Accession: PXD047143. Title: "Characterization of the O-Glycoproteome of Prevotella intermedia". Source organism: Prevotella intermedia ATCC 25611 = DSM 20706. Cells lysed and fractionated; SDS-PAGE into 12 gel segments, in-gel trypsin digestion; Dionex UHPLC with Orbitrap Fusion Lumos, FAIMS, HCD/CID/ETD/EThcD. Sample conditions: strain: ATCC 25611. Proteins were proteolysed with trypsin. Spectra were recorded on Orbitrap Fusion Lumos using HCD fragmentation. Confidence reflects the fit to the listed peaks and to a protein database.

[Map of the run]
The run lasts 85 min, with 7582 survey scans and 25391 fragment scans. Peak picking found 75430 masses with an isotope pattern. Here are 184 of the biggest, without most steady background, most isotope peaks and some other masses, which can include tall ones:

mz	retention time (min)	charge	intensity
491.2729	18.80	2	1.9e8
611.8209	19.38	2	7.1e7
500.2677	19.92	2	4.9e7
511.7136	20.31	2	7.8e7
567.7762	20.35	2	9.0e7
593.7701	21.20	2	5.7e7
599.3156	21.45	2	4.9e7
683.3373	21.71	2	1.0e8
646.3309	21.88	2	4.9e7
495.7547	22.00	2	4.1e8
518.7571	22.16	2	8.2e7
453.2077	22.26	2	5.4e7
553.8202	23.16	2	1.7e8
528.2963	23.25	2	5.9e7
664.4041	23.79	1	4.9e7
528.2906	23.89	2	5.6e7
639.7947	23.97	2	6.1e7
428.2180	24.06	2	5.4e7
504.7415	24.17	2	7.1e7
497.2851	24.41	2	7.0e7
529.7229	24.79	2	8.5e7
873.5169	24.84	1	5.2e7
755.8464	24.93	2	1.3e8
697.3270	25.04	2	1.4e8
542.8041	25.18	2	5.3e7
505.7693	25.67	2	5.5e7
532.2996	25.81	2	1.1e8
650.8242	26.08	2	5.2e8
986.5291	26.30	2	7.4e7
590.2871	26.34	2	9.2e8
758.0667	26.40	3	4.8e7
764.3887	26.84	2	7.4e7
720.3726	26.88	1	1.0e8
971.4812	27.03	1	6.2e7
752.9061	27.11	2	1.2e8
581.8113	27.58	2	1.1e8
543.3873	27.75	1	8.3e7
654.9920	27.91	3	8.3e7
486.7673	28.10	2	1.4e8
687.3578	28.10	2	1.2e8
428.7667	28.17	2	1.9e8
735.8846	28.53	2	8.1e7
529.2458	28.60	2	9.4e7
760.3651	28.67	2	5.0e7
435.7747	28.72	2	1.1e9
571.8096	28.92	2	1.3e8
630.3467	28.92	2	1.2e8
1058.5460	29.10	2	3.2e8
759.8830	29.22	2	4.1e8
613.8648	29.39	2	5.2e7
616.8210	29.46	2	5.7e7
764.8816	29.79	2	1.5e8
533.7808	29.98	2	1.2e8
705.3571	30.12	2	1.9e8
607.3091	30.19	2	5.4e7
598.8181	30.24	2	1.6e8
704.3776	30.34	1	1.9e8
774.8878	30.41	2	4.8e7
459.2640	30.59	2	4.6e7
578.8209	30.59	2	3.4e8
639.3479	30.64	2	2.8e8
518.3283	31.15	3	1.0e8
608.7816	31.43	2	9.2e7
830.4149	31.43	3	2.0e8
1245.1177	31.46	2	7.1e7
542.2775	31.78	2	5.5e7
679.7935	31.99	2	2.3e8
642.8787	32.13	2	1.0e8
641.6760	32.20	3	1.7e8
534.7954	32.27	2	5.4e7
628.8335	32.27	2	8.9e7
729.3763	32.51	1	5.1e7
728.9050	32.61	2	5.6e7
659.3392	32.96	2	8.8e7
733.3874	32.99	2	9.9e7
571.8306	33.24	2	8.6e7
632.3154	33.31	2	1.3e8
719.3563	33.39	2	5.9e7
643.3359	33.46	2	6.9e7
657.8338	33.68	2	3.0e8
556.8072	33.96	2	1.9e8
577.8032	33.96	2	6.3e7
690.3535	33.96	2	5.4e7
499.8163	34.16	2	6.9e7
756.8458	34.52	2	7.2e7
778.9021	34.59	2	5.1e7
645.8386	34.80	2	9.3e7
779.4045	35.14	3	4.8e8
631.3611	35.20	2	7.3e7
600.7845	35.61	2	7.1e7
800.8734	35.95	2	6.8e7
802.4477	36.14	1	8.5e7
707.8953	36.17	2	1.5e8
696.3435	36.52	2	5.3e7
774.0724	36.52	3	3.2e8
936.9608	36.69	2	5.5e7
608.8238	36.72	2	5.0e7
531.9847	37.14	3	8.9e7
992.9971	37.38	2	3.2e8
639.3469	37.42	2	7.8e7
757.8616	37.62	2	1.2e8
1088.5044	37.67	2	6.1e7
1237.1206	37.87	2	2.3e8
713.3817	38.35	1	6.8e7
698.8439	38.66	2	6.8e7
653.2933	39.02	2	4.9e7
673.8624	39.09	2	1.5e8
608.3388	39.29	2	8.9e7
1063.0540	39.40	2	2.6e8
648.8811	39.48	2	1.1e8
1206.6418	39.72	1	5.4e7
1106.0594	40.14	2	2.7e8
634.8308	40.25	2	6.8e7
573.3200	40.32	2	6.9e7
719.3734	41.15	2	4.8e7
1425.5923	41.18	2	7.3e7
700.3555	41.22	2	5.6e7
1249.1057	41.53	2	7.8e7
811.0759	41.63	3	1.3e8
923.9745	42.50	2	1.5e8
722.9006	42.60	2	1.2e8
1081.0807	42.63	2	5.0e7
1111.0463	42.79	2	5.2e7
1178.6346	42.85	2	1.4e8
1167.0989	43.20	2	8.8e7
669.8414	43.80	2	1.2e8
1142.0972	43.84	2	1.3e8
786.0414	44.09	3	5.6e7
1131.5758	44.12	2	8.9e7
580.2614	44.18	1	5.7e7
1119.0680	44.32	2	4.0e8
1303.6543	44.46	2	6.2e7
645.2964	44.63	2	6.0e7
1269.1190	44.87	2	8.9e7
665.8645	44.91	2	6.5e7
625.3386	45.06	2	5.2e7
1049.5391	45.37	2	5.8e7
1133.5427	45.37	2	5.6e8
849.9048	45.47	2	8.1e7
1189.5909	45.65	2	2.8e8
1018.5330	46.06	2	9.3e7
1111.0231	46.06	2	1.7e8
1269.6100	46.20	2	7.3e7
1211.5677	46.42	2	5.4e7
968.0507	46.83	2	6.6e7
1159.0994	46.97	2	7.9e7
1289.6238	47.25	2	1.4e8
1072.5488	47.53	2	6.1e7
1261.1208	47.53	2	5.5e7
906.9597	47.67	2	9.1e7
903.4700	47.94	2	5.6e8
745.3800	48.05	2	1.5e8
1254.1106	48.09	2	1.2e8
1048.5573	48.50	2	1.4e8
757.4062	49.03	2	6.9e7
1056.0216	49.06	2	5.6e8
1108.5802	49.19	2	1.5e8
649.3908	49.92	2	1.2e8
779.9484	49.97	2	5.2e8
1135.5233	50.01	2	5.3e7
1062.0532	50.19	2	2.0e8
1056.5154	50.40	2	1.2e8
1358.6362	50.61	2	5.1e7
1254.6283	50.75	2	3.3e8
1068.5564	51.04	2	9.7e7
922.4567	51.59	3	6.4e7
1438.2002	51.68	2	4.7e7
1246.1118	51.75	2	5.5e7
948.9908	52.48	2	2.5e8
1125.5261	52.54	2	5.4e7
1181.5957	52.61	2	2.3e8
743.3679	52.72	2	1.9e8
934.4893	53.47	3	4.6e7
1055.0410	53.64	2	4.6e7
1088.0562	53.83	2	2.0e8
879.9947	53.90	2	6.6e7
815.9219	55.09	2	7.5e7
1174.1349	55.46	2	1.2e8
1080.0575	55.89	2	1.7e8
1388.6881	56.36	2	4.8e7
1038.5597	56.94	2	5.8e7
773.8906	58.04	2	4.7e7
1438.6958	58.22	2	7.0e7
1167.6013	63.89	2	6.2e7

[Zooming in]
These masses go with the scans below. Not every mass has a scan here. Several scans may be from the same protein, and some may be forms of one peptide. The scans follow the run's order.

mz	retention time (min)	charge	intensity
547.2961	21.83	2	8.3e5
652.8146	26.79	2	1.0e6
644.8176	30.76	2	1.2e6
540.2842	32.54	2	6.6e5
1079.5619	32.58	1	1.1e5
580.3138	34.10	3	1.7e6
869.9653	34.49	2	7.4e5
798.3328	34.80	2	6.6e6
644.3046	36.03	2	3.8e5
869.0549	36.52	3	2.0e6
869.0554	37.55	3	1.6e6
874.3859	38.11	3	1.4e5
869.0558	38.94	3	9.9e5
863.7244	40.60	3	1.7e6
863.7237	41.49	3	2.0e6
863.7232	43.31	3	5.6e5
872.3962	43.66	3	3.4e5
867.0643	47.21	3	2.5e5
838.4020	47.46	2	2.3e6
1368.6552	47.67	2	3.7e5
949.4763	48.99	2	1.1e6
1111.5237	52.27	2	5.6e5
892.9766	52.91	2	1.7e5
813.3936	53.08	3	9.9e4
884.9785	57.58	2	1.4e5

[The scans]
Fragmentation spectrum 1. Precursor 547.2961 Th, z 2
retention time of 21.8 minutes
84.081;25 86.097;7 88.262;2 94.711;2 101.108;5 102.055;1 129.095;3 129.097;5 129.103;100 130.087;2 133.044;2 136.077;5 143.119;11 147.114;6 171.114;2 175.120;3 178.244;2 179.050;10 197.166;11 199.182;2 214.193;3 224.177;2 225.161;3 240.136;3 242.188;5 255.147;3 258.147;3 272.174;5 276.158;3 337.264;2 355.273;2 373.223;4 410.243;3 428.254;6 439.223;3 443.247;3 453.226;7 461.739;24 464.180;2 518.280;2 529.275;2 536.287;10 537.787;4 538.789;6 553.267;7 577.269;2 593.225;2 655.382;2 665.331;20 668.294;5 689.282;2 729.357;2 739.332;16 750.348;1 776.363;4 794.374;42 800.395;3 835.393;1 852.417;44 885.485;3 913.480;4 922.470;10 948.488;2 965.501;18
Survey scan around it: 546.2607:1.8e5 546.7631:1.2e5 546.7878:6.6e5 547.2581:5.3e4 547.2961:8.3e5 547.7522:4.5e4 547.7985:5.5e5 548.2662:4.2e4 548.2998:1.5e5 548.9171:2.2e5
Peptide call: KIIADNYEK
P(correct): 0.99
Alternatives: n/a
From: Uncharacterized protein (CLI71_04125, A0A2A6EGA3)
Peak identities: y1-H2O+ at 129.103; y7+ at 852.417; imm K-NH3 at 84.081; y8+ at 965.501; y6+ at 739.332; imm L/I at 86.097; y4+ at 553.267; prec-NH3++ at 538.789; y1+ at 147.114; imm Y at 136.077; y5+ at 668.294; b2+ at 242.188; a1+ at 101.108; y2+ at 276.158; a2+ at 214.193; b2-NH3+ at 225.161; y3+ at 439.223; y2-H2O+ at 258.147; b3+ at 355.273; y1-NH3+ at 130.087; b2-H2O+ at 224.177; b3-H2O+ at 337.264; internal ADNY at 464.180; b6+ at 655.382; imm E at 102.055; y7-NH3+ at 835.393

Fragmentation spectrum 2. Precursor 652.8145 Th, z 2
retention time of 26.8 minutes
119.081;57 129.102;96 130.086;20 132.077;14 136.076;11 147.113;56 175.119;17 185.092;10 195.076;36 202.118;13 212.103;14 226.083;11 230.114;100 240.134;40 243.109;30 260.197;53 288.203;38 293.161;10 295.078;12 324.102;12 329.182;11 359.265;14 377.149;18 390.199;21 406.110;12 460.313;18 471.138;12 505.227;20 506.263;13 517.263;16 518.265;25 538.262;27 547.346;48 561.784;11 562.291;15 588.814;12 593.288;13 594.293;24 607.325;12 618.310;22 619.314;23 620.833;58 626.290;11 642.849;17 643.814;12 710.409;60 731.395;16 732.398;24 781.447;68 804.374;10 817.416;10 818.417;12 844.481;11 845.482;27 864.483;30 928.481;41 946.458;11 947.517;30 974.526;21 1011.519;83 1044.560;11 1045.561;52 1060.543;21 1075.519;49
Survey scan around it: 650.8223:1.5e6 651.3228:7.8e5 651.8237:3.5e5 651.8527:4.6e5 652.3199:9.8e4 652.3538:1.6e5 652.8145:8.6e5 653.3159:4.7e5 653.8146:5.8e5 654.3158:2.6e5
Peptide call: TQM(ox)M(ox)AYSTVLK
P(correct): 0.99
Alternatives: n/a
From: Uncharacterized protein (CLI71_04125, A0A2A6EGA3)
Peak identities: b2+ at 230.114; y1-H2O+ at 129.102; y9-CH4SO+ at 1011.519; y7+ at 781.447; y6+ at 710.409; y1+ at 147.113; y2+ at 260.197; y9+ at 1075.519; y5+ at 547.346; y8+ at 928.481; y8-CH4SO+ at 864.483; y9++ at 538.262; y1-NH3+ at 130.086; b3+ at 377.149; y4+ at 460.313; b2-H2O+ at 212.103; y3+ at 359.265; y9-CH4SO++ at 506.263; a2+ at 202.118; y10-H2O++ at 593.288; prec-H2O++ at 643.814; imm Y at 136.076

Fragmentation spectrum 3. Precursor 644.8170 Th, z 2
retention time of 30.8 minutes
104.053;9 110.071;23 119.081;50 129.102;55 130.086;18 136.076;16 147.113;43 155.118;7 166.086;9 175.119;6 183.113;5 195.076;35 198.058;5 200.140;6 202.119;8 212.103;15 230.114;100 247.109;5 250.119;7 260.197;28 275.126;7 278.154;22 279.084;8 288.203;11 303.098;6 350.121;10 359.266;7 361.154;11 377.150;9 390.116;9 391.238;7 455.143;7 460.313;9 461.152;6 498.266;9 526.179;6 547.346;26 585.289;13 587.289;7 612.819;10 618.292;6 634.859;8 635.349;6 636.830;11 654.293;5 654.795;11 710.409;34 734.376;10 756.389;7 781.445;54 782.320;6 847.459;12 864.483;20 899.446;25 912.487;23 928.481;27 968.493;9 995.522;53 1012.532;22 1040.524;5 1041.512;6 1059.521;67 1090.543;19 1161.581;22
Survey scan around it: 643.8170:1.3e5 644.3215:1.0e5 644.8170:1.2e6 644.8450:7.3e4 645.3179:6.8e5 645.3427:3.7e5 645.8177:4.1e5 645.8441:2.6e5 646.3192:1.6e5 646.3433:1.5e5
Relative to scan 2, this peptide measures about 15.99 Da lighter. The peaks in common include that scan's y1+, y2+, y3+, y4+, y5+, y6+, y7+ and y8+. Moved by the same mass: that scan's b3+ to 361.154, y9+ to 1059.521.
Peptide call: TQMM(ox)AYSTVLK
P(correct): 0.60
Alternatives: TQM(ox)MAYSTVLK, 0.35
From: Uncharacterized protein (CLI71_04125, A0A2A6EGA3)
Peak identities for the first candidate: b2+ at 230.114; y9+ at 1059.521; y1-H2O+ at 129.102; y7+ at 781.445; y9-CH4SO+ at 995.522; y1+ at 147.113; y6+ at 710.409; y2+ at 260.197; y8+ at 928.481; y5+ at 547.346; y8-CH4SO+ at 864.483; y1-NH3+ at 130.086; imm Y at 136.076; b2-H2O+ at 212.103; y10-H2O++ at 585.289; b3+ at 361.154; prec-CH4SO++ at 612.819; internal MM(ox)A at 350.121; y4+ at 460.313; imm M at 104.053; internal MM(ox) at 279.084; a2+ at 202.119; y3+ at 359.266; y9-H2O+ at 1041.512

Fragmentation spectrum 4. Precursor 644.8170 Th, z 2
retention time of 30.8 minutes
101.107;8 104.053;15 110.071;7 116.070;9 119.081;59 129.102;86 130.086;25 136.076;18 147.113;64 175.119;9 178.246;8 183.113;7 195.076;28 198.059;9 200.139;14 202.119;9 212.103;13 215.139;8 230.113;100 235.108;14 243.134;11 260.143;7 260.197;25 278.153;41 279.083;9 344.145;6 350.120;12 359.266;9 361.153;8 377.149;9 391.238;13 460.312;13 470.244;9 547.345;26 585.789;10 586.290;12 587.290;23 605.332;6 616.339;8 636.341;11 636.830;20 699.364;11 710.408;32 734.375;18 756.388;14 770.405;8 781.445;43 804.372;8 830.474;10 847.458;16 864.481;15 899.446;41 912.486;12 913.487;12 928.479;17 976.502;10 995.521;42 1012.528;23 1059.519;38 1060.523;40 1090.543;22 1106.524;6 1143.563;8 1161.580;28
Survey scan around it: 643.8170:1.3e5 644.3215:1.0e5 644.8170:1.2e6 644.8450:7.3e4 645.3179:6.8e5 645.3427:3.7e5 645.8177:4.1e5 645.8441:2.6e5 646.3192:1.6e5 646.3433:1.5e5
Relative to scan 2, the neutral mass is about 15.99 Da lighter. Shared peaks include that scan's y1+, y2+, y3+, y4+, y5+, y6+, y7+ and y8+. Moved by the same mass: scan 2's b3+ to 361.153, y9+ to 1059.519.
Peptide call: TQMM(ox)AYSTVLK
P(correct): 0.85
Alternatives: TQM(ox)MAYSTVLK, 0.15
From: Uncharacterized protein (CLI71_04125, A0A2A6EGA3)
Peak identities for the first candidate: b2+ at 230.113; y1-H2O+ at 129.102; y1+ at 147.113; y7+ at 781.445; y9-CH4SO+ at 995.521; y9+ iso1 at 1060.523; y9+ at 1059.519; y6+ at 710.408; y5+ at 547.345; y2+ at 260.197; y1-NH3+ at 130.086; imm Y at 136.076; y8+ at 928.479; imm M at 104.053; y8-CH4SO+ at 864.481; b2-H2O+ at 212.103; y4+ at 460.312; internal MM(ox)A at 350.120; a2+ at 202.119; y3+ at 359.266; imm K at 101.107; b3+ at 361.153

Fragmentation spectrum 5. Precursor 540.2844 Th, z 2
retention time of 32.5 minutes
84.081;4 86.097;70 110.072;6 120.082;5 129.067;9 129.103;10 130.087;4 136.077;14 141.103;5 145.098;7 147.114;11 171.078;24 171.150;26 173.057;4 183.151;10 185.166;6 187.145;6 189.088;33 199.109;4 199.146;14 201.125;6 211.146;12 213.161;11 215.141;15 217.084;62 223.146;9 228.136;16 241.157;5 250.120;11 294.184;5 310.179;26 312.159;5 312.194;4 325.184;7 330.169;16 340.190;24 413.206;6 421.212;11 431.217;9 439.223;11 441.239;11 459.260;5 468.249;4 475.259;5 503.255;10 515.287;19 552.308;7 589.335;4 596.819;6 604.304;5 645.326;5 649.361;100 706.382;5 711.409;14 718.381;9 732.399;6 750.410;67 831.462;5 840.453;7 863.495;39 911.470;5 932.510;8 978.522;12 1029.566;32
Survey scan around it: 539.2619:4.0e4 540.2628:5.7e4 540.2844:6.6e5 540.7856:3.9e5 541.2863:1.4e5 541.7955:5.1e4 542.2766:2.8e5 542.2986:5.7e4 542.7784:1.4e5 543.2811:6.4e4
Peptide call: TDITPLEYK
P(correct): 0.99
Alternatives: n/a
From: Uncharacterized protein (CLI71_04125, A0A2A6EGA3)
Peak identities: y5+ at 649.361; imm L/I at 86.097; y6+ at 750.410; b2+ at 217.084; y7+ at 863.495; a2+ at 189.088; y2+ at 310.179; internal PLE at 340.190; b3+ at 330.169; internal IT at 215.141; imm Y at 136.077; internal PL at 211.146; y8+ at 978.522; y3-H2O+ at 421.212; y3+ at 439.223; internal TPLE at 441.239; y1+ at 147.114; internal PL-CO at 183.151; y1-H2O+ at 129.103; internal PLEY at 503.255; b4+ at 431.217; y4+ at 552.308; y5++ at 325.184; internal IT-CO at 187.145; y6-H2O+ at 732.399; b4-H2O+ at 413.206; internal ITP-H2O at 294.184; b3-H2O+ at 312.159; imm K-NH3 at 84.081; internal TP at 199.109; internal ITP at 312.194; y1-NH3+ at 130.087

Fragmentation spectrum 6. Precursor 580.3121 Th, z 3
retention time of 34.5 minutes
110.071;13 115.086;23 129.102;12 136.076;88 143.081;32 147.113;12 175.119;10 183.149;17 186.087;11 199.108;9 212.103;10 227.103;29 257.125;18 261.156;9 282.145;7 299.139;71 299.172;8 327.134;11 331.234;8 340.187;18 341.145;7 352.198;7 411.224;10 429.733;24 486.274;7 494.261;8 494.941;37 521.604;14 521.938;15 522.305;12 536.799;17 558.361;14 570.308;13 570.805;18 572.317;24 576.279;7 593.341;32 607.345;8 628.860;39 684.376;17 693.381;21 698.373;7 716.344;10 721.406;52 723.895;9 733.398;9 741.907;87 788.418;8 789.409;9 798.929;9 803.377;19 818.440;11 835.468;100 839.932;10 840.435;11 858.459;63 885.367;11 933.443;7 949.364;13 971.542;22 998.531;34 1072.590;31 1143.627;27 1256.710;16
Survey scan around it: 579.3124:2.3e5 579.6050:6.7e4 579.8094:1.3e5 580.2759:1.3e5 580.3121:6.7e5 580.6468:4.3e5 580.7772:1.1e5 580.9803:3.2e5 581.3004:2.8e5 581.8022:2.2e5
Peptide call: AANPELATLHQATVFR
P(correct): 0.99
Alternatives: n/a
From: Uncharacterized protein (CLI71_04125, A0A2A6EGA3)
Peak identities: y13++ at 741.907; y7+ at 858.459; y6+ at 721.406; y11++ at 628.860; y13+++ at 494.941; y5+ at 593.341; b2+ at 143.081; y9+ at 1072.590; internal PE at 227.103; y10+ at 1143.627; y10++ at 572.317; y7++ at 429.733; a2+ at 115.086; y8+ at 971.542; y12++ at 693.381; internal PEL at 340.187; b3+ at 257.125; y9++ at 536.799; y12-H2O++ at 684.376; y11+ at 1256.710; imm H at 110.071; y4+ at 522.305; internal AN at 186.087; internal PELA at 411.224; internal NP at 212.103; y1+ at 175.119; internal PE-CO at 199.108; y13-NH3++ at 733.398; y14++ at 798.929; internal NPE at 341.145; y8++ at 486.274; y6-H2O++ at 352.198
Likely also present: YYNYNLALK [z=2] - y1+ at 147.113; b2+ at 327.134; y3+ at 331.234; y5+ at 558.361; y7+ at 835.468; y8+ at 998.531

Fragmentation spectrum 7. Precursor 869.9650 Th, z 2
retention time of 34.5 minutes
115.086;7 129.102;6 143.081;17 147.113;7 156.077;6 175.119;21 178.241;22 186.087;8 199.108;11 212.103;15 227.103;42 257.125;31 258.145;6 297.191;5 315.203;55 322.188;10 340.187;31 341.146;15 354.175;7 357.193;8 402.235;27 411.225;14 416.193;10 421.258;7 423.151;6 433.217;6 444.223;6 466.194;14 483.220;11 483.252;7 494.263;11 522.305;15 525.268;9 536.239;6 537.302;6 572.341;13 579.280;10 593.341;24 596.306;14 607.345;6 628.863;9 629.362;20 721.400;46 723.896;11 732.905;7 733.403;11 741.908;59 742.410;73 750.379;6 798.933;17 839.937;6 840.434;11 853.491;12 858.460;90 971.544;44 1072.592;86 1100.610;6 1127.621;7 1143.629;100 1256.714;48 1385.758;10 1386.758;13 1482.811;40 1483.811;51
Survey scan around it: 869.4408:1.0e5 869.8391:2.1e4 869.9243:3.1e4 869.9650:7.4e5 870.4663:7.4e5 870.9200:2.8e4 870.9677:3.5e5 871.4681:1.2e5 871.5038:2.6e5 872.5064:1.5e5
The same neutral mass as scan 6, in a different charge state and at about the same time. Recurring here: that scan's y7+, y8+, y9+, y10+, y11+, y11++, y13++ and y14++.
Peptide call: AANPELATLHQATVFR
P(correct): 0.99
Alternatives: n/a
From: Uncharacterized protein (CLI71_04125, A0A2A6EGA3)
Peak identities: y10+ at 1143.629; y7+ at 858.460; y9+ at 1072.592; y13++ iso1 at 742.410; y13++ at 741.908; y13+ iso1 at 1483.811; y11+ at 1256.714; y6+ at 721.400; y8+ at 971.544; internal PE at 227.103; y13+ at 1482.811; internal PEL at 340.187; b3+ at 257.125; y5+ at 593.341; y1+ at 175.119; b2+ at 143.081; y14++ at 798.933; y4+ at 522.305; internal NP at 212.103; internal NPE at 341.146; b6+ at 596.306; b5-NH3+ at 466.194; internal PELA at 411.225; y12+ iso1 at 1386.758; b5+ at 483.220; internal PE-CO at 199.108; y13-H2O++ iso1 at 733.403; y12+ at 1385.758; y2+ at 322.188; b6-NH3+ at 579.280; y11++ at 628.863; internal AN at 186.087; a2+ at 115.086; y13-H2O++ at 732.905; y3+ at 421.258; b4+ at 354.175; b8-H2O+ at 750.379

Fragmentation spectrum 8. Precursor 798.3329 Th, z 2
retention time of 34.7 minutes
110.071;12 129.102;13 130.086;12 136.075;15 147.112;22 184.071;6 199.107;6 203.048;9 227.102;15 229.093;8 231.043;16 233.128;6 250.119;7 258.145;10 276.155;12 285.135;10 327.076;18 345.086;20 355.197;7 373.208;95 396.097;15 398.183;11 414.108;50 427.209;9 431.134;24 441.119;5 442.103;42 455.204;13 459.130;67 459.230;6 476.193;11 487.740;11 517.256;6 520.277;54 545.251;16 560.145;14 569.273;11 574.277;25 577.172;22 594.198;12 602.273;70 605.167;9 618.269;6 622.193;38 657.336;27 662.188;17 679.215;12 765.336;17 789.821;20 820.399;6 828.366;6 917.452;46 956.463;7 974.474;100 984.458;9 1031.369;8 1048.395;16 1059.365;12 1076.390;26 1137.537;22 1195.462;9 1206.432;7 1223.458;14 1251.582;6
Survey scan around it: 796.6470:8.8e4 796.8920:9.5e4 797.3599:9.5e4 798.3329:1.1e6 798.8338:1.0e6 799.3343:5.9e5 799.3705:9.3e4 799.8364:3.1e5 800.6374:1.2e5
Peptide call: C(pyrocam)SNNYGPYHFPEK
P(correct): 0.75
Alternatives: n/a
From: dTDP-glucose 4,6-dehydratase (rfbB, A0A2G8IC57), if the peptide is right
Peak identities: y8+ at 974.474; y3+ at 373.208; b4+ at 459.130; y4+ at 520.277; y7+ at 917.452; b4-NH3+ at 442.103; b5+ at 622.193; y5+ at 657.336; b9+ at 1076.390; a4+ at 431.134; y1+ at 147.112; y9+ at 1137.537; b3+ at 345.086; prec-NH3++ at 789.821; b3-H2O+ at 327.076; b6-NH3+ at 662.188; a9+ at 1048.395; b2+ at 231.043; internal PYHF at 545.251; internal PE at 227.102; imm Y at 136.075; b10+ at 1223.458; y1-H2O+ at 129.102; internal GPYH at 455.204; y2+ at 276.155; b6+ at 679.215; b9-NH3+ at 1059.365; imm H at 110.071; y1-NH3+ at 130.086; a5+ at 594.198; y8++ at 487.740; internal PYH at 398.183; y9++ at 569.273; internal HF at 285.135; y2-H2O+ at 258.145; a10+ at 1195.462; b5-NH3+ at 605.167; a2+ at 203.048; internal NN at 229.093; b10-NH3+ at 1206.432; y8-H2O+ at 956.463; y3-H2O+ at 355.197; internal PE-CO at 199.107; y6+ at 820.399; y7++ at 459.230; y10+ at 1251.582; b4-H2O+ at 441.119

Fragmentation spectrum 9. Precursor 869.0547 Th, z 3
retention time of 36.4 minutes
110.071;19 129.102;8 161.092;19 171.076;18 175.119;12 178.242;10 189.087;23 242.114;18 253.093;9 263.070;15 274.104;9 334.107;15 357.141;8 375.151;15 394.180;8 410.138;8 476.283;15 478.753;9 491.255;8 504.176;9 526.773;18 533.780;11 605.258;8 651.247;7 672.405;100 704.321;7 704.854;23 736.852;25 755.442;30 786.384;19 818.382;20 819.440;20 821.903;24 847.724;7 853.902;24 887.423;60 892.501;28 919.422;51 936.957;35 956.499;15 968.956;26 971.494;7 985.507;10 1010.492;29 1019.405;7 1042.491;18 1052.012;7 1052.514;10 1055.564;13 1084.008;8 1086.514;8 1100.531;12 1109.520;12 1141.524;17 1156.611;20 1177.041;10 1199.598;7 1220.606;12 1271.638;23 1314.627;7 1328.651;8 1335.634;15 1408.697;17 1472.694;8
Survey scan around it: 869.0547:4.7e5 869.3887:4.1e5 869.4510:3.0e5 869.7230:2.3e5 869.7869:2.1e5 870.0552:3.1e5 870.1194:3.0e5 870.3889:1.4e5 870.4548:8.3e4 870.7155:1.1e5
Peptide call: TSADM(ox)FVMAYHDTYHM(ox)PVSITR
P(correct): 0.99
Alternatives: n/a
From: dTDP-glucose 4,6-dehydratase (rfbB, A0A2G8IC57)
Peak identities: y6+ at 672.405; y15-CH4SO++ at 887.423; y15++ at 919.422; y16-CH4SO++ at 936.957; y7-CH4SO+ at 755.442; y17-CH4SO++ at 1010.492; y8-CH4SO+ at 892.501; y16++ at 968.956; y12++ at 736.852; y14-CH4SO++ at 821.903; y14++ at 853.902; y11-CH4SO+ at 1271.638; b2+ at 189.087; y12-CH4SO++ at 704.854; y13++ at 818.382; y10-CH4SO+ at 1156.611; y7+ at 819.440; imm H at 110.071; y13-CH4SO++ at 786.384; a2+ at 161.092; y17++ at 1042.491; b2-H2O+ at 171.076; b3-H2O+ at 242.114; y12-CH4SO+ at 1408.697; y8+ at 956.499; internal DM(ox) at 263.070; y11+ at 1335.634; y4+ at 476.283; b4+ at 375.151; internal ADM(ox) at 334.107; y9-CH4SO+ at 1055.564; y1+ at 175.119; y10+ at 1220.606; y8++ at 478.753; internal SAD at 274.104; b5-H2O+ at 504.176; internal HD at 253.093; internal DM(ox)F at 410.138; internal M(ox)FV at 394.180; y12+ at 1472.694; b6-CH4SO+ at 605.258; b4-H2O+ at 357.141; prec-CH4SO+++ at 847.724; b6-H2O+ at 651.247; b7-CH4SO+ at 704.321

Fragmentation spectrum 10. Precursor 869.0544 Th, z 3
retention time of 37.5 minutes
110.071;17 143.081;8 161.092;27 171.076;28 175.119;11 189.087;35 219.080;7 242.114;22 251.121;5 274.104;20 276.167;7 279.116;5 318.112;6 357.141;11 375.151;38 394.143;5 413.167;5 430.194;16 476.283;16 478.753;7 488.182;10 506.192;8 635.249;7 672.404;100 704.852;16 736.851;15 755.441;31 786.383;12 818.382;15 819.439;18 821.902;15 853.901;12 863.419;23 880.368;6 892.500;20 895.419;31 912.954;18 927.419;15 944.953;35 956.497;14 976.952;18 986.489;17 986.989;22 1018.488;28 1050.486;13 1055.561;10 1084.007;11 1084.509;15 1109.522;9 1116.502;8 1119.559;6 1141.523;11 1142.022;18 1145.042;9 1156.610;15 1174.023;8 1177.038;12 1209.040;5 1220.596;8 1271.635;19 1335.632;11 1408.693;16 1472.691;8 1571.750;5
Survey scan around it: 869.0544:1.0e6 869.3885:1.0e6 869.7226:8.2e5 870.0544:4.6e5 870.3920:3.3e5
The same precursor as scan 9. A modification may sit on another residue here, which would move the fragments between the two sites. Shared peaks include scan 9's y7+, y8+, y8++, y11+, y12+, y12++, y13++ and y14++.
Peptide call: TSADMFVM(ox)AYHDTYHM(ox)PVSITR
P(correct): 0.99
Alternatives: n/a
From: dTDP-glucose 4,6-dehydratase (rfbB, A0A2G8IC57)
Peak identities: y6+ at 672.404; b4+ at 375.151; y16-CH4SO++ at 944.953; b2+ at 189.087; y15-CH4SO++ at 895.419; y7-CH4SO+ at 755.441; y17-CH4SO++ at 1018.488; b2-H2O+ at 171.076; a2+ at 161.092; b3-H2O+ at 242.114; internal SAD at 274.104; y8-CH4SO+ at 892.500; y11-CH4SO+ at 1271.635; y7+ at 819.439; y16++ at 976.952; imm H at 110.071; y12-CH4SO++ at 704.852; y12-CH4SO+ at 1408.693; y4+ at 476.283; y14-CH4SO++ at 821.902; y10-CH4SO+ at 1156.610; y15++ at 927.419; y12++ at 736.851; y13++ at 818.382; y8+ at 956.497; y17++ at 1050.486; y20-CH4SO++ at 1177.038; y13-CH4SO++ at 786.383; y14++ at 853.901; y1+ at 175.119; y11+ at 1335.632; b4-H2O+ at 357.141; y9-CH4SO+ at 1055.561; b5-H2O+ at 488.182; y12+ at 1472.691; b5+ at 506.192; y2+ at 276.167; internal M(ox)A at 219.080; b6-H2O+ at 635.249; y8++ at 478.753; internal ADM at 318.112; y9+ at 1119.559; internal MF at 279.116; y13-CH4SO+ at 1571.750; y20++ at 1209.040; internal MF-CO at 251.121; internal DMF at 394.143

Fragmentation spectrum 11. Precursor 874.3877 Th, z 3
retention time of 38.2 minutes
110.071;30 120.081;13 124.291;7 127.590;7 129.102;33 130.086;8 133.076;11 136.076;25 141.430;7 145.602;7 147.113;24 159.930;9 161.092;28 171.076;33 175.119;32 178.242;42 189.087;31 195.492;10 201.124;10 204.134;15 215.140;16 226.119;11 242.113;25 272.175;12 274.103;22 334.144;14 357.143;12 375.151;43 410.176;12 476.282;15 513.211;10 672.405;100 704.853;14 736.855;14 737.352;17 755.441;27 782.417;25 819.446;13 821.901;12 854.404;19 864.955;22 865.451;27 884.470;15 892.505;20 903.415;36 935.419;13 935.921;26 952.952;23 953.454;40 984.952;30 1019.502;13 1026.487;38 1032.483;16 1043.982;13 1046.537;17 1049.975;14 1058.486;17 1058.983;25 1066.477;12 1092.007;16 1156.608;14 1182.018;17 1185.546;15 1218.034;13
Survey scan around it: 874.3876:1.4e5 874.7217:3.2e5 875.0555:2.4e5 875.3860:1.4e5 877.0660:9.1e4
Peptide call: TSADMFVM(diox)AYHDTYHM(ox)PVSITR
P(correct): 0.40
Alternatives: n/a
From: dTDP-glucose 4,6-dehydratase (rfbB, A0A2G8IC57), if the peptide is right
Peak identities: y6+ at 672.405; b4+ at 375.151; y16-CH4SO++ iso1 at 953.454; y17-CH4SO++ at 1026.487; y15-CH4SO++ at 903.415; b2-H2O+ at 171.076; y1+ at 175.119; b2+ at 189.087; imm H at 110.071; y16++ at 984.952; a2+ at 161.092; y7-CH4SO+ at 755.441; y15++ iso1 at 935.921; imm Y at 136.076; y17++ iso1 at 1058.983; b3-H2O+ at 242.113; y16-CH4SO++ at 952.952; internal SAD at 274.103; y8-CH4SO+ at 892.505; y12++ iso1 at 737.352; y17++ at 1058.486; y4+ at 476.282; y12-CH4SO++ at 704.853; y10-CH4SO+ at 1156.608; y12++ at 736.855; internal VM(diox)A at 334.144; y17-NH3++ at 1049.975; y15++ at 935.419; y7+ at 819.446; imm F at 120.081; internal FVM(diox) at 410.176; b4-H2O+ at 357.143

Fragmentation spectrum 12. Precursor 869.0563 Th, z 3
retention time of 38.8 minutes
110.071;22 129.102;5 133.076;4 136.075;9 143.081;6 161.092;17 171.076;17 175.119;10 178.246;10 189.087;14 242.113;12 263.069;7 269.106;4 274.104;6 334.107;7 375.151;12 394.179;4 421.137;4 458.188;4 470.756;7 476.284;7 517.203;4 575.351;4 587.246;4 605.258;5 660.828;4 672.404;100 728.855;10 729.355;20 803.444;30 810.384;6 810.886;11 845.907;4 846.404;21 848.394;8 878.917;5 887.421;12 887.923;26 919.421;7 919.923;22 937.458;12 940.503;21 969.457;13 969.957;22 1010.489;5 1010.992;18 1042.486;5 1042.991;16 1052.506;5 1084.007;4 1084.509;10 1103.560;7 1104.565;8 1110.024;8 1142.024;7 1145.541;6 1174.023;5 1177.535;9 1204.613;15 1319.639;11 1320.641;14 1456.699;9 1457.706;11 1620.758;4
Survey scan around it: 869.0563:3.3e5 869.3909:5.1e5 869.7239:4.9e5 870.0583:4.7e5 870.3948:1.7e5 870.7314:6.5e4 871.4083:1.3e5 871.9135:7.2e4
Same precursor as scan 9, but 2 min later. A modification may sit on another residue here, which would move the fragments between the two sites. The peaks in common include that scan's b2+, b4+, y1+, y4+, y6+, y15++ and y17++.
Peptide call: TSADM(ox)FVM(ox)AYHDTYHMPVSITR
P(correct): 0.99
Alternatives: n/a
From: dTDP-glucose 4,6-dehydratase (rfbB, A0A2G8IC57)
Peak identities: y6+ at 672.404; y7+ at 803.444; imm H at 110.071; y8+ at 940.503; a2+ at 161.092; b2-H2O+ at 171.076; y10+ at 1204.613; b2+ at 189.087; y11+ iso1 at 1320.641; b4+ at 375.151; y15-CH4SO++ at 887.421; b3-H2O+ at 242.113; y11+ at 1319.639; y12+ iso1 at 1457.706; y1+ at 175.119; y12++ at 728.855; y12+ at 1456.699; imm Y at 136.075; y9+ iso1 at 1104.565; internal DM(ox) at 263.069; y9+ at 1103.560; y15++ at 919.421; internal ADM(ox) at 334.107; y4+ at 476.284; y8++ at 470.756; internal SAD at 274.104; y13++ at 810.384; b6-CH4SO+ at 605.258; y17++ at 1042.486; y17-CH4SO++ at 1010.489; y14++ at 845.907; y5+ at 575.351; internal HM at 269.106; b5-CH4SO+ at 458.188; internal YHDT at 517.203; internal SADM(ox) at 421.137; internal M(ox)FV at 394.179

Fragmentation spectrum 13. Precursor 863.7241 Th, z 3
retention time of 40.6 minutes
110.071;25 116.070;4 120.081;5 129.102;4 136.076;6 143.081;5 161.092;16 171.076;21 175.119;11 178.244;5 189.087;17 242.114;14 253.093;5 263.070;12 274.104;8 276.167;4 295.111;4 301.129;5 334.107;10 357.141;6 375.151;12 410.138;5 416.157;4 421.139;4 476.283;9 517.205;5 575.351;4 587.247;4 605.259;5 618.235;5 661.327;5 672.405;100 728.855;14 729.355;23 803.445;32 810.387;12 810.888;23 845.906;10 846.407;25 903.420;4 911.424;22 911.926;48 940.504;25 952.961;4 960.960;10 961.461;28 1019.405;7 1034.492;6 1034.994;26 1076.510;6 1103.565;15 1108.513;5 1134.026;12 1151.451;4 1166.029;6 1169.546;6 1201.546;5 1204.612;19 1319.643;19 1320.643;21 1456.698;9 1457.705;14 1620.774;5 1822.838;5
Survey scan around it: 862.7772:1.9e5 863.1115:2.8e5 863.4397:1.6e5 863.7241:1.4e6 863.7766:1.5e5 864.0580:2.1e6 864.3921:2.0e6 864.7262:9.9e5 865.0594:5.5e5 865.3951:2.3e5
Compared with scan 10, this peptide measures about 15.99 Da lighter. The peaks in common include that scan's b2+, b4+, y1+, y2+, y4+ and y6+. Moved by the same mass: that scan's y7+ to 803.445, y8+ to 940.504, y9+ to 1103.565, y11+ to 1319.643, y12+ to 1456.698.
Peptide call: TSADM(ox)FVMAYHDTYHMPVSITR
P(correct): 0.99
Alternatives: n/a
From: dTDP-glucose 4,6-dehydratase (rfbB, A0A2G8IC57)
Peak identities: y6+ at 672.405; y7+ at 803.445; imm H at 110.071; y8+ at 940.504; y13++ iso1 at 810.888; y12++ iso1 at 729.355; y15++ at 911.424; y11+ iso1 at 1320.643; b2-H2O+ at 171.076; y11+ at 1319.643; y10+ at 1204.612; b2+ at 189.087; a2+ at 161.092; y9+ at 1103.565; b3-H2O+ at 242.114; y12++ at 728.855; y12+ iso1 at 1457.705; y13++ at 810.387; b4+ at 375.151; internal DM(ox) at 263.070; y1+ at 175.119; y14++ at 845.906; y16++ at 960.960; internal ADM(ox) at 334.107; y4+ at 476.283; y12+ at 1456.698; internal SAD at 274.104; imm Y at 136.076; y17++ at 1034.492; b4-H2O+ at 357.141; b6-CH4SO+ at 605.259; internal YH at 301.129; internal YHDT at 517.205; internal HD at 253.093; internal DM(ox)F at 410.138; imm F at 120.081; internal YHD at 416.157; y2+ at 276.167; internal SADM(ox) at 421.139; y5+ at 575.351; internal M(ox)F at 295.111

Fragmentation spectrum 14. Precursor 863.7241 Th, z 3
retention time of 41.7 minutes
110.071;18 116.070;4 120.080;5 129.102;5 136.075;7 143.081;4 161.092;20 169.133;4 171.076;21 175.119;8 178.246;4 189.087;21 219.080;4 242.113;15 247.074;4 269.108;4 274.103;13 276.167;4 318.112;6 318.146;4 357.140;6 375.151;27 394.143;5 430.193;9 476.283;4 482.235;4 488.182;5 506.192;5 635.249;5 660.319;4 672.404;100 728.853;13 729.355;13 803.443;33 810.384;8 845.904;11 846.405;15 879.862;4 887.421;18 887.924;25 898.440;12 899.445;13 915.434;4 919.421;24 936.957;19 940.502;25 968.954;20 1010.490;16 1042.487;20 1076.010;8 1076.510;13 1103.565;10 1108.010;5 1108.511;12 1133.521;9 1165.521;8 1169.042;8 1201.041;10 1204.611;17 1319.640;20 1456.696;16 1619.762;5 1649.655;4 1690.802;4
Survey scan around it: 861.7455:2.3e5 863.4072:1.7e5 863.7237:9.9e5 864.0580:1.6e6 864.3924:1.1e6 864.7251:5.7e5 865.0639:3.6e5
The same precursor as scan 13. A modification may sit on another residue here, which would move the fragments between the two sites. The peaks in common include that scan's y8+, y9+, y10+, y11+, y12+, y12++, y13++ and y14++.
Peptide call: TSADMFVM(ox)AYHDTYHMPVSITR
P(correct): 0.99
Alternatives: n/a
From: dTDP-glucose 4,6-dehydratase (rfbB, A0A2G8IC57)
Peak identities: y6+ at 672.404; y7+ at 803.443; b4+ at 375.151; y8+ at 940.502; y15-CH4SO++ iso1 at 887.924; y15++ at 919.421; b2+ at 189.087; b2-H2O+ at 171.076; y11+ at 1319.640; y16++ at 968.954; a2+ at 161.092; y17++ at 1042.487; y16-CH4SO++ at 936.957; imm H at 110.071; y15-CH4SO++ at 887.421; y10+ at 1204.611; y17-CH4SO++ at 1010.490; y12+ at 1456.696; b3-H2O+ at 242.113; y14++ iso1 at 846.405; y12++ iso1 at 729.355; y12++ at 728.853; internal SAD at 274.103; y18-CH4SO++ iso1 at 1076.510; y18++ iso1 at 1108.511; y14++ at 845.904; y20++ at 1201.041; y9+ at 1103.565; y19-CH4SO++ at 1133.521; y19++ at 1165.521; y13++ at 810.384; y20-CH4SO++ at 1169.042; y1+ at 175.119; y18-CH4SO++ at 1076.010; imm Y at 136.075; internal ADM at 318.112; b4-H2O+ at 357.140; imm F at 120.080; internal DMF at 394.143; y13+ at 1619.762; b5+ at 506.192; b5-H2O+ at 488.182; b6-H2O+ at 635.249; y18++ at 1108.010; y11++ at 660.319; internal VM(ox)A at 318.146; internal HM at 269.108; internal DM at 247.074; y4+ at 476.283; y2+ at 276.167; y14+ at 1690.802; b14+ at 1649.655; internal M(ox)A at 219.080

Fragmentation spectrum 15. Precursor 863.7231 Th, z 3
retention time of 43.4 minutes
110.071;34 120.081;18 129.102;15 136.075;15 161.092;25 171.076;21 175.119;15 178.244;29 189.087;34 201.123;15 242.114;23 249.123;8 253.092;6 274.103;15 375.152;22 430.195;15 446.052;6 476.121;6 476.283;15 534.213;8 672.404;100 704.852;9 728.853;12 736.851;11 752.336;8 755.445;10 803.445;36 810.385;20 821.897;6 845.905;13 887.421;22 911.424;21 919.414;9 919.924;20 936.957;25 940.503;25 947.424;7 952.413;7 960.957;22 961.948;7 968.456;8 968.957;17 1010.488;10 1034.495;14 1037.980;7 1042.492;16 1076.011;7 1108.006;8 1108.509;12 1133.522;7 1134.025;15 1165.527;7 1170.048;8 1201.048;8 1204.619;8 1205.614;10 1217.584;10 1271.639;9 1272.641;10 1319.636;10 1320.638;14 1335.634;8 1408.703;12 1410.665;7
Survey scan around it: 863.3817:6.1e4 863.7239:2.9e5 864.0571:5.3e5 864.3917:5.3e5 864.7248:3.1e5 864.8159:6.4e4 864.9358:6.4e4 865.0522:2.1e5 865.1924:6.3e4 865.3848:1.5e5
Same precursor as scan 13, but 3 min later. A modification may sit on another residue here, which would move the fragments between the two sites. Recurring here: scan 13's y6+, y7+, y8+, y10+, y11+, y12++, y13++ and y14++.
Peptide call: TSADMFVM(ox)AYHDTYHMPVSITR
P(correct): 0.70
Alternatives: TSADM(ox)FVMAYHDTYHMPVSITR, 0.30
From: dTDP-glucose 4,6-dehydratase (rfbB, A0A2G8IC57)
Peak identities for the first candidate: y6+ at 672.404; y7+ at 803.445; b2+ at 189.087; imm H at 110.071; a2+ at 161.092; y16-CH4SO++ at 936.957; y8+ at 940.503; b3-H2O+ at 242.114; y15-CH4SO++ at 887.421; b4+ at 375.152; b2-H2O+ at 171.076; y13++ at 810.385; imm F at 120.081; y16++ at 968.957; y17++ at 1042.492; imm Y at 136.075; y1+ at 175.119; internal SAD at 274.103; y19-CH4SO++ iso1 at 1134.025; y4+ at 476.283; internal SI at 201.123; y11+ iso1 at 1320.638; y14++ at 845.905; y18++ iso1 at 1108.509; y12++ at 728.853; y17-CH4SO++ at 1010.488; y11+ at 1319.636; y10+ iso1 at 1205.614; y15++ at 919.414; y10+ at 1204.619; y18++ at 1108.006; y20++ at 1201.048; y19++ at 1165.527; y18-CH4SO++ at 1076.011; y19-CH4SO++ at 1133.522; internal HD at 253.092

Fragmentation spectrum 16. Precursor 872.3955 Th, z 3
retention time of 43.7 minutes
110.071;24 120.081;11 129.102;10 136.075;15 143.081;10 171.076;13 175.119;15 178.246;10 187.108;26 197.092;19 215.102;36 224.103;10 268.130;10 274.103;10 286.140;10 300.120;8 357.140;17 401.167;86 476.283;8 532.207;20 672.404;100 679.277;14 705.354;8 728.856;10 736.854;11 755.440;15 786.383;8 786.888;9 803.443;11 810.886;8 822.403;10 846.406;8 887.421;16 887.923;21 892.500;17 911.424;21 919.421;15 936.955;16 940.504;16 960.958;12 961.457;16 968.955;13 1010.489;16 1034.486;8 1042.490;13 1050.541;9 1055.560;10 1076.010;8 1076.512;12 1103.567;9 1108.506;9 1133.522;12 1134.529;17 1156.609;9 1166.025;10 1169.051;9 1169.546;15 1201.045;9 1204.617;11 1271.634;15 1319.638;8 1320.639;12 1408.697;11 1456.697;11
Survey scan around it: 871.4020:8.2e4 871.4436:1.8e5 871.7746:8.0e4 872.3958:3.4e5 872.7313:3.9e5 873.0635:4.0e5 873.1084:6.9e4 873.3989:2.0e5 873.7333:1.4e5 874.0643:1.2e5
Relative to scan 12, this peptide measures about 10.02 Da heavier. Shared peaks include scan 12's y8+, y9+, y10+, y11+, y12+, y12++, y15++ and y17++.
Peptide call: (+26)-TSADMFVM(ox)AYHDTYHMPVSITR
P(correct): 0.90
Alternatives: n/a
From: dTDP-glucose 4,6-dehydratase (rfbB, A0A2G8IC57)
Peak identities: y6+ at 672.404; b4+ at 401.167; b2+ at 215.102; a2+ at 187.108; imm H at 110.071; y15-CH4SO++ iso1 at 887.923; b5+ at 532.207; b2-H2O+ at 197.092; y15-CH4SO++ at 887.421; y8+ at 940.504; y17-CH4SO++ at 1010.489; y16-CH4SO++ at 936.955; imm Y at 136.075; y1+ at 175.119; y15++ at 919.421; y20-CH4SO++ iso1 at 1169.546; b6+ at 679.277; y17++ at 1042.490; y16++ at 968.955; y11+ iso1 at 1320.639; y10+ at 1204.617; y7+ at 803.443; y12+ at 1456.697; imm F at 120.081; internal SAD at 274.103; b3+ at 286.140; y12++ at 728.856; b3-H2O+ at 268.130; y20++ at 1201.045; y20-CH4SO++ at 1169.051; y9+ at 1103.567; y4+ at 476.283; y11+ at 1319.638

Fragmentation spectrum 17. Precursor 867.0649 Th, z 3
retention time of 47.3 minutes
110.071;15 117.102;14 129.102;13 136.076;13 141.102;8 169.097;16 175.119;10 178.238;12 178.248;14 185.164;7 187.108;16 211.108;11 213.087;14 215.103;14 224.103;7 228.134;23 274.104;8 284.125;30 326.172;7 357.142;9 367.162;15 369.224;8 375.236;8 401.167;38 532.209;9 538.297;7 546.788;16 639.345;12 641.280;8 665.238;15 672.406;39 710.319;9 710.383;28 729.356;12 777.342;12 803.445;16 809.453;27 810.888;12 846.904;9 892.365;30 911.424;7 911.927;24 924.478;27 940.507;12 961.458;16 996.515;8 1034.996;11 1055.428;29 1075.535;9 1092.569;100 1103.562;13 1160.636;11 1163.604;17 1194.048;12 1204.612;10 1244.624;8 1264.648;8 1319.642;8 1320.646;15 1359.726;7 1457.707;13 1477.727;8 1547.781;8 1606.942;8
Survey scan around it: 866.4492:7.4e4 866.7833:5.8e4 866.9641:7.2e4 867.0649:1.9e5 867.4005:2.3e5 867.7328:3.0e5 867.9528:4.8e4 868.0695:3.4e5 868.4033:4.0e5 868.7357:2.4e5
Against scan 16, this peptide measures about 15.99 Da lighter. Recurring here: scan 16's b5+, y1+, y6+, y7+, y8+, y9+, y10+ and y11+. Moved by the same mass, divided by the ion's charge: scan 16's y15++ to 911.424.
Peptide call: (+26)-TSADMFVMAYHDTYHMPVSITR
P(correct): 0.90
Alternatives: n/a
From: dTDP-glucose 4,6-dehydratase (rfbB, A0A2G8IC57)
Peak identities: y6+ at 672.406; b4+ at 401.167; a2+ at 187.108; y7+ at 803.445; imm H at 110.071; b2+ at 215.103; y9+ at 1103.562; imm Y at 136.076; y8+ at 940.507; y1+ at 175.119; y10+ at 1204.612; b5+ at 532.209; internal SAD at 274.104; y11+ at 1319.642; y15++ at 911.424

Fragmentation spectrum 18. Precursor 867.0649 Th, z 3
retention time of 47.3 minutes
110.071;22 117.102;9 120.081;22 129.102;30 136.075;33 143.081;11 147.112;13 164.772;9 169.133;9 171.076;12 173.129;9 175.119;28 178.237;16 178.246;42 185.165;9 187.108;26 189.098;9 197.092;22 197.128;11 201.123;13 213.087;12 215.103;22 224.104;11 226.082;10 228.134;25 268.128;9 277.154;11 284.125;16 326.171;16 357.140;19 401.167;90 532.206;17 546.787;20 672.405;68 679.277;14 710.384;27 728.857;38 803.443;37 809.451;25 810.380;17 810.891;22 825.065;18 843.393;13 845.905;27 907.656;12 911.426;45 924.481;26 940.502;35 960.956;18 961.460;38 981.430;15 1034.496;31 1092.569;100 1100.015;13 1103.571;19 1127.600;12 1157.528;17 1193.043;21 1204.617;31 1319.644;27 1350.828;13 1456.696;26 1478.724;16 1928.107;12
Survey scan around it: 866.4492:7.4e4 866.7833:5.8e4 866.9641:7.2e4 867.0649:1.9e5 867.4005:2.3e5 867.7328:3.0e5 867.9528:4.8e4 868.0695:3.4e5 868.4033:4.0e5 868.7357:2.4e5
The same precursor as scan 17 and at about the same time. The peaks in common include that scan's y1+, y6+, y7+, y8+, y9+, y10+, y11+ and y15++.
Peptide call: (+26)-TSADMFVMAYHDTYHMPVSITR
P(correct): 0.90
Alternatives: n/a
From: dTDP-glucose 4,6-dehydratase (rfbB, A0A2G8IC57)
Peak identities: b4+ at 401.167; y6+ at 672.405; y15++ at 911.426; y12++ at 728.857; y16++ iso1 at 961.460; y7+ at 803.443; y8+ at 940.502; imm Y at 136.075; y17++ at 1034.496; y10+ at 1204.617; y1+ at 175.119; y14++ at 845.905; y11+ at 1319.644; a2+ at 187.108; y12+ at 1456.696; b2-H2O+ at 197.092; b2+ at 215.103; imm H at 110.071; imm F at 120.081; y20++ at 1193.043; y9+ at 1103.571; y16++ at 960.956; y19++ at 1157.528; b5+ at 532.206; y13++ at 810.380; b6+ at 679.277; y18++ at 1100.015; internal SI at 201.123; internal PV at 197.128; internal PV-CO at 169.133; b3-H2O+ at 268.128; internal SI-CO at 173.129

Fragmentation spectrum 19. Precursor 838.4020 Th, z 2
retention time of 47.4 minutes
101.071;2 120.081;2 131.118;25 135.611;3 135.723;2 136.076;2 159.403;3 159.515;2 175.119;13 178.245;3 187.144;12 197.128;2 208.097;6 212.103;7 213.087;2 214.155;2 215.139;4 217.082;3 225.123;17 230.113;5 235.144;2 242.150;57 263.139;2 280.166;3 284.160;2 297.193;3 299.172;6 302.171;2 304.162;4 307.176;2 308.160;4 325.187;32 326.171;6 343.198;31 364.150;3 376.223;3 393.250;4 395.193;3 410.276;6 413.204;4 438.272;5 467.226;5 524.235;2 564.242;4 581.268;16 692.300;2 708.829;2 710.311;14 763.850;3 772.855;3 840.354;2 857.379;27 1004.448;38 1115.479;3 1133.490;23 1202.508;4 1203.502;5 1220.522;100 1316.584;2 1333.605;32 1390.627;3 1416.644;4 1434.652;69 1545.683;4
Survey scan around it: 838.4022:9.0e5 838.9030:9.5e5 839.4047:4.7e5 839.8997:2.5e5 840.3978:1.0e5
Peptide call: LQTISEFFENYER
P(correct): 0.99
Alternatives: n/a
From: Uncharacterized protein (CLI71_04125, A0A2A6EGA3)
Peak identities: y9+ at 1220.522; y11+ at 1434.652; b2+ at 242.150; y7+ at 1004.448; b3-H2O+ at 325.187; y10+ at 1333.605; b3+ at 343.198; y6+ at 857.379; y8+ at 1133.490; b2-NH3+ at 225.123; y4+ at 581.268; y5+ at 710.311; y1+ at 175.119; internal TI-CO at 187.144; internal QT-H2O at 212.103; b3-NH3+ at 326.171; y3+ at 467.226; b4-H2O+ at 438.272; internal QT at 230.113; y9-NH3+ at 1203.502; y11-H2O+ at 1416.644; y12-NH3+ at 1545.683; y2+ at 304.162; y9-H2O+ at 1202.508; internal TI at 215.139; y4-NH3+ at 564.242; internal SEF at 364.150; y12-H2O++ at 772.855; internal SE at 217.082; y8-H2O+ at 1115.479; internal TIS at 302.171; imm F at 120.081; a2+ at 214.155; internal TI-H2O at 197.128; imm Y at 136.076; internal TIS-H2O at 284.160; y6-NH3+ at 840.354; y5-H2O+ at 692.300; imm Q at 101.071; y11-H2O++ at 708.829; y10-NH3+ at 1316.584

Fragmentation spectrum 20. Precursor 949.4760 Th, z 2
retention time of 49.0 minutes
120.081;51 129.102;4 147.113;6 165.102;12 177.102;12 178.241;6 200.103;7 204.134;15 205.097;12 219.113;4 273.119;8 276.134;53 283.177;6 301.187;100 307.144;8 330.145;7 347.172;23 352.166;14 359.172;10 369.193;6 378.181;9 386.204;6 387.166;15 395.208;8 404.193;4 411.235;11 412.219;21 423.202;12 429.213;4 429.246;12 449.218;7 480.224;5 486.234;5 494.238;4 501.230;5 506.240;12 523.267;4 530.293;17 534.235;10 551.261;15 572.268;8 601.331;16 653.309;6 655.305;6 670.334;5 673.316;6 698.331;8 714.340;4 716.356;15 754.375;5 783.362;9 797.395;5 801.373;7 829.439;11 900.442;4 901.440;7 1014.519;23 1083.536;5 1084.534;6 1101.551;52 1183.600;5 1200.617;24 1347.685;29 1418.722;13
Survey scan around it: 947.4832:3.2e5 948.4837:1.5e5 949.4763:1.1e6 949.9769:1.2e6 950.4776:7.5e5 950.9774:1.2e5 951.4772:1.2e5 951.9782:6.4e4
Peptide call: GFFQAFVSGQIDATQPGK
P(correct): 0.99
Alternatives: n/a
From: Uncharacterized protein (CLI71_04125, A0A2A6EGA3)
Peak identities: y3+ at 301.187; internal FQ at 276.134; y11+ at 1101.551; imm F at 120.081; y13+ at 1347.685; y12+ at 1200.617; internal FQA at 347.172; y10+ at 1014.519; y4-NH3+ at 412.219; y5+ at 530.293; y6+ at 601.331; y2+ at 204.134; y7+ at 716.356; b5+ at 551.261; b3+ at 352.166; y14+ at 1418.722; b2+ at 205.097; a2+ at 177.102; y4+ at 429.246; internal FFQ at 423.202; y8+ at 829.439; y4-H2O+ at 411.235; b5-NH3+ at 534.235; b6+ at 698.331; internal SGQ at 273.119; internal QA at 200.103; y3-H2O+ at 283.177; y1+ at 147.113; y11-NH3+ at 1084.534; internal SGQI at 386.204; b7+ at 797.395; y11-H2O+ at 1083.536; y12-NH3+ at 1183.600; b4+ at 480.224; a6+ at 670.334; internal AF at 219.113; a5+ at 523.267; internal FFQA at 494.238; y1-H2O+ at 129.102

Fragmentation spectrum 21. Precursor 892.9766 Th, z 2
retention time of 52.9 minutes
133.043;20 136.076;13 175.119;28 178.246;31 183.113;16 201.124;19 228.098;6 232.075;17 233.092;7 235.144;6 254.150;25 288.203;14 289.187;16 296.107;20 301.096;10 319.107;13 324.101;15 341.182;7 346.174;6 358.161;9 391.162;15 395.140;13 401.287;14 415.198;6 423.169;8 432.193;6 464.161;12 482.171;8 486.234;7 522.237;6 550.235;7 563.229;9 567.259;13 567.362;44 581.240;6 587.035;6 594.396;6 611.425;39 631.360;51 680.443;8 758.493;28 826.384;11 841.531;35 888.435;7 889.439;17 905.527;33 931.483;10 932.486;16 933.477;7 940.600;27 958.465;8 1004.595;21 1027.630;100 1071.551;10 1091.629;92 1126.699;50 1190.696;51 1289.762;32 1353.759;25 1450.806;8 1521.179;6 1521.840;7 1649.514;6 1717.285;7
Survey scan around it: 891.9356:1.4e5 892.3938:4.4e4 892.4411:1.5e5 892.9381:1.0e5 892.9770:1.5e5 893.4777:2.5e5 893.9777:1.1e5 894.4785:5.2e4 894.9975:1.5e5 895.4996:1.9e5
Peptide call: LSAC(cam)YVSVM(ox)FPILIR
P(correct): 0.99
Alternatives: n/a
From: Uncharacterized protein (CLI71_04125, A0A2A6EGA3)
Peak identities: y9-CH4SO+ at 1027.630; y9+ at 1091.629; y10+ at 1190.696; y10-CH4SO+ at 1126.699; y5+ at 611.425; y7-CH4SO+ at 841.531; y7+ at 905.527; y11-CH4SO+ at 1289.762; y1+ at 175.119; y6+ at 758.493; y8-CH4SO+ at 940.600; y11+ at 1353.759; b3-H2O+ at 254.150; y8+ at 1004.595; imm C(cam) at 133.043; b2+ at 201.124; b2-H2O+ at 183.113; y2+ at 288.203; y3+ at 401.287; internal AC(cam)Y at 395.140; internal SAC(cam) at 319.107; imm Y at 136.076; internal SAC(cam)-H2O at 301.096; internal SAC(cam)Y at 482.171; internal C(cam)YV at 423.169; y5-NH3+ at 594.396; b4+ at 432.193

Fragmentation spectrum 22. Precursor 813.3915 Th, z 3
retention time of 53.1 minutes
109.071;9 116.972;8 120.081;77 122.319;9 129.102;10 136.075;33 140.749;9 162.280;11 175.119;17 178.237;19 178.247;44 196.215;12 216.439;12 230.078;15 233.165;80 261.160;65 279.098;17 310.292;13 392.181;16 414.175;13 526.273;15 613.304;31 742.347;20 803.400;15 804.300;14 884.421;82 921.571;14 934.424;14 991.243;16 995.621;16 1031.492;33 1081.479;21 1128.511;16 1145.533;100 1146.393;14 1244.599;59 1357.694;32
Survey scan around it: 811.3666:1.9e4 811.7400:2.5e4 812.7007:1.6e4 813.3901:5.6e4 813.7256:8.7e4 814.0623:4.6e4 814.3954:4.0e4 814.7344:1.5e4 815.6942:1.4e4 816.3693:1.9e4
Peptide call: LFAENDIDYLVNFAAESHVDR
P(correct): 0.99
Alternatives: n/a
From: dTDP-glucose 4,6-dehydratase (rfbB, A0A2G8IC57)
Peak identities: y10+ at 1145.533; y8+ at 884.421; a2+ at 233.165; imm F at 120.081; b2+ at 261.160; y11+ at 1244.599; imm Y at 136.075; y9+ at 1031.492; y12+ at 1357.694; y5+ at 613.304; b9+ at 1081.479; y6+ at 742.347; y1+ at 175.119; internal DY at 279.098; internal IDY at 392.181; y10-NH3+ at 1128.511; b7+ at 803.400; internal ND at 230.078; y4+ at 526.273

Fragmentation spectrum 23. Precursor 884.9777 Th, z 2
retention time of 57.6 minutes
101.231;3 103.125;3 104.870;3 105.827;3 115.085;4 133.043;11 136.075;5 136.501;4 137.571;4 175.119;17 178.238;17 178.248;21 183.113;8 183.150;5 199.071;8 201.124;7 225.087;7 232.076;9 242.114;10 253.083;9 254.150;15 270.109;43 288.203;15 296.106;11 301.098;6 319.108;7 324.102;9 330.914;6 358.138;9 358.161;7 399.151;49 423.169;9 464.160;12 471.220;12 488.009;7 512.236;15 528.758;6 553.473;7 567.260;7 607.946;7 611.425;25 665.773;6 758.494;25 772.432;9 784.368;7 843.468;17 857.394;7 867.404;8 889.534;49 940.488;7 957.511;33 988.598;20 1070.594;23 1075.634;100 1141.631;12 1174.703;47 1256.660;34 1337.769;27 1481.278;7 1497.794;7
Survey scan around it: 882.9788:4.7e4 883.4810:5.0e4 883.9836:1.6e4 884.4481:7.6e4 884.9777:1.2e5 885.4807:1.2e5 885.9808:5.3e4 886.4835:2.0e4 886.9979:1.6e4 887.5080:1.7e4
Relative to scan 21, this peptide measures about 16.00 Da lighter. The peaks in common include scan 21's b2+, y1+, y2+, y5+ and y6+. Moved by the same mass: scan 21's y7+ to 889.534, y8+ to 988.598, y9+ to 1075.634, y10+ to 1174.703, y11+ to 1337.769.
Peptide call: LSAC(cam)YVSVMFPILIR
P(correct): 0.99
Alternatives: n/a
From: Uncharacterized protein (CLI71_04125, A0A2A6EGA3)
Peak identities: y9+ at 1075.634; y7+ at 889.534; y10+ at 1174.703; y11+ at 1337.769; y5+ at 611.425; y6+ at 758.494; y8+ at 988.598; y1+ at 175.119; b3-H2O+ at 254.150; y2+ at 288.203; imm C(cam) at 133.043; internal C(cam)Y-CO at 296.106; internal C(cam)YV at 423.169; internal AC(cam) at 232.076; internal C(cam)Y at 324.102; b2-H2O+ at 183.113; y12+ at 1497.794; internal SAC(cam) at 319.108; b2+ at 201.124; internal SAC(cam)-H2O at 301.098; imm Y at 136.075

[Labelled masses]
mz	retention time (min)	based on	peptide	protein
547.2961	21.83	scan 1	KIIADNYEK	Uncharacterized protein (A0A2A6EGA3)
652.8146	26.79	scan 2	TQM(ox)M(ox)AYSTVLK	Uncharacterized protein (A0A2A6EGA3)
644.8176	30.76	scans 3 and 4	TQMM(ox)AYSTVLK (site uncertain)	Uncharacterized protein (A0A2A6EGA3)
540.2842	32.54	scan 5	TDITPLEYK	Uncharacterized protein (A0A2A6EGA3)
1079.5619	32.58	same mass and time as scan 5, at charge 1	TDITPLEYK	Uncharacterized protein (A0A2A6EGA3)
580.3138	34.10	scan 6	AANPELATLHQATVFR	Uncharacterized protein (A0A2A6EGA3)
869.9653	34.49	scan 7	AANPELATLHQATVFR	Uncharacterized protein (A0A2A6EGA3)
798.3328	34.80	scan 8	C(pyrocam)SNNYGPYHFPEK (uncertain)	rfbB, if the peptide is right
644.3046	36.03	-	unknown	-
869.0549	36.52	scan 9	TSADM(ox)FVMAYHDTYHM(ox)PVSITR	rfbB
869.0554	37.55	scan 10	TSADMFVM(ox)AYHDTYHM(ox)PVSITR	rfbB
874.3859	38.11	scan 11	TSADMFVM(diox)AYHDTYHM(ox)PVSITR (only a guess)	rfbB, if the peptide is right
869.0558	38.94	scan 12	TSADM(ox)FVM(ox)AYHDTYHMPVSITR	rfbB
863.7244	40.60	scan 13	TSADM(ox)FVMAYHDTYHMPVSITR	rfbB
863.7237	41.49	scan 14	TSADMFVM(ox)AYHDTYHMPVSITR	rfbB
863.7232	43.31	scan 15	TSADMFVM(ox)AYHDTYHMPVSITR (site uncertain)	rfbB
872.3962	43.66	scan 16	(+26)-TSADMFVM(ox)AYHDTYHMPVSITR	rfbB
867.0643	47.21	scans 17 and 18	(+26)-TSADMFVMAYHDTYHMPVSITR	rfbB
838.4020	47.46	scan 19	LQTISEFFENYER	Uncharacterized protein (A0A2A6EGA3)
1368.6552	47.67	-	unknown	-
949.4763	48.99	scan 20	GFFQAFVSGQIDATQPGK	Uncharacterized protein (A0A2A6EGA3)
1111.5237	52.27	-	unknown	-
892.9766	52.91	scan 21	LSAC(cam)YVSVM(ox)FPILIR	Uncharacterized protein (A0A2A6EGA3)
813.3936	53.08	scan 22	LFAENDIDYLVNFAAESHVDR	rfbB
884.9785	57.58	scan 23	LSAC(cam)YVSVMFPILIR	Uncharacterized protein (A0A2A6EGA3)

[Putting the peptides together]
- Scans 1, 2, 3, 4, 5, 6, 7, 19, 20, 21 and 23: 7 peptides of Uncharacterized protein (CLI71_04125, A0A2A6EGA3). These scans cover residues 18-68, 125-137 and 157-183 of its 234 residues.
- Scans 9, 10, 12, 13, 14, 15, 16, 17, 18 and 22: 2 peptides of dTDP-glucose 4,6-dehydratase (rfbB, A0A2G8IC57). These scans cover residues 73-93 and 173-194 of its 382 residues. Scans 8 and 11 may belong here too.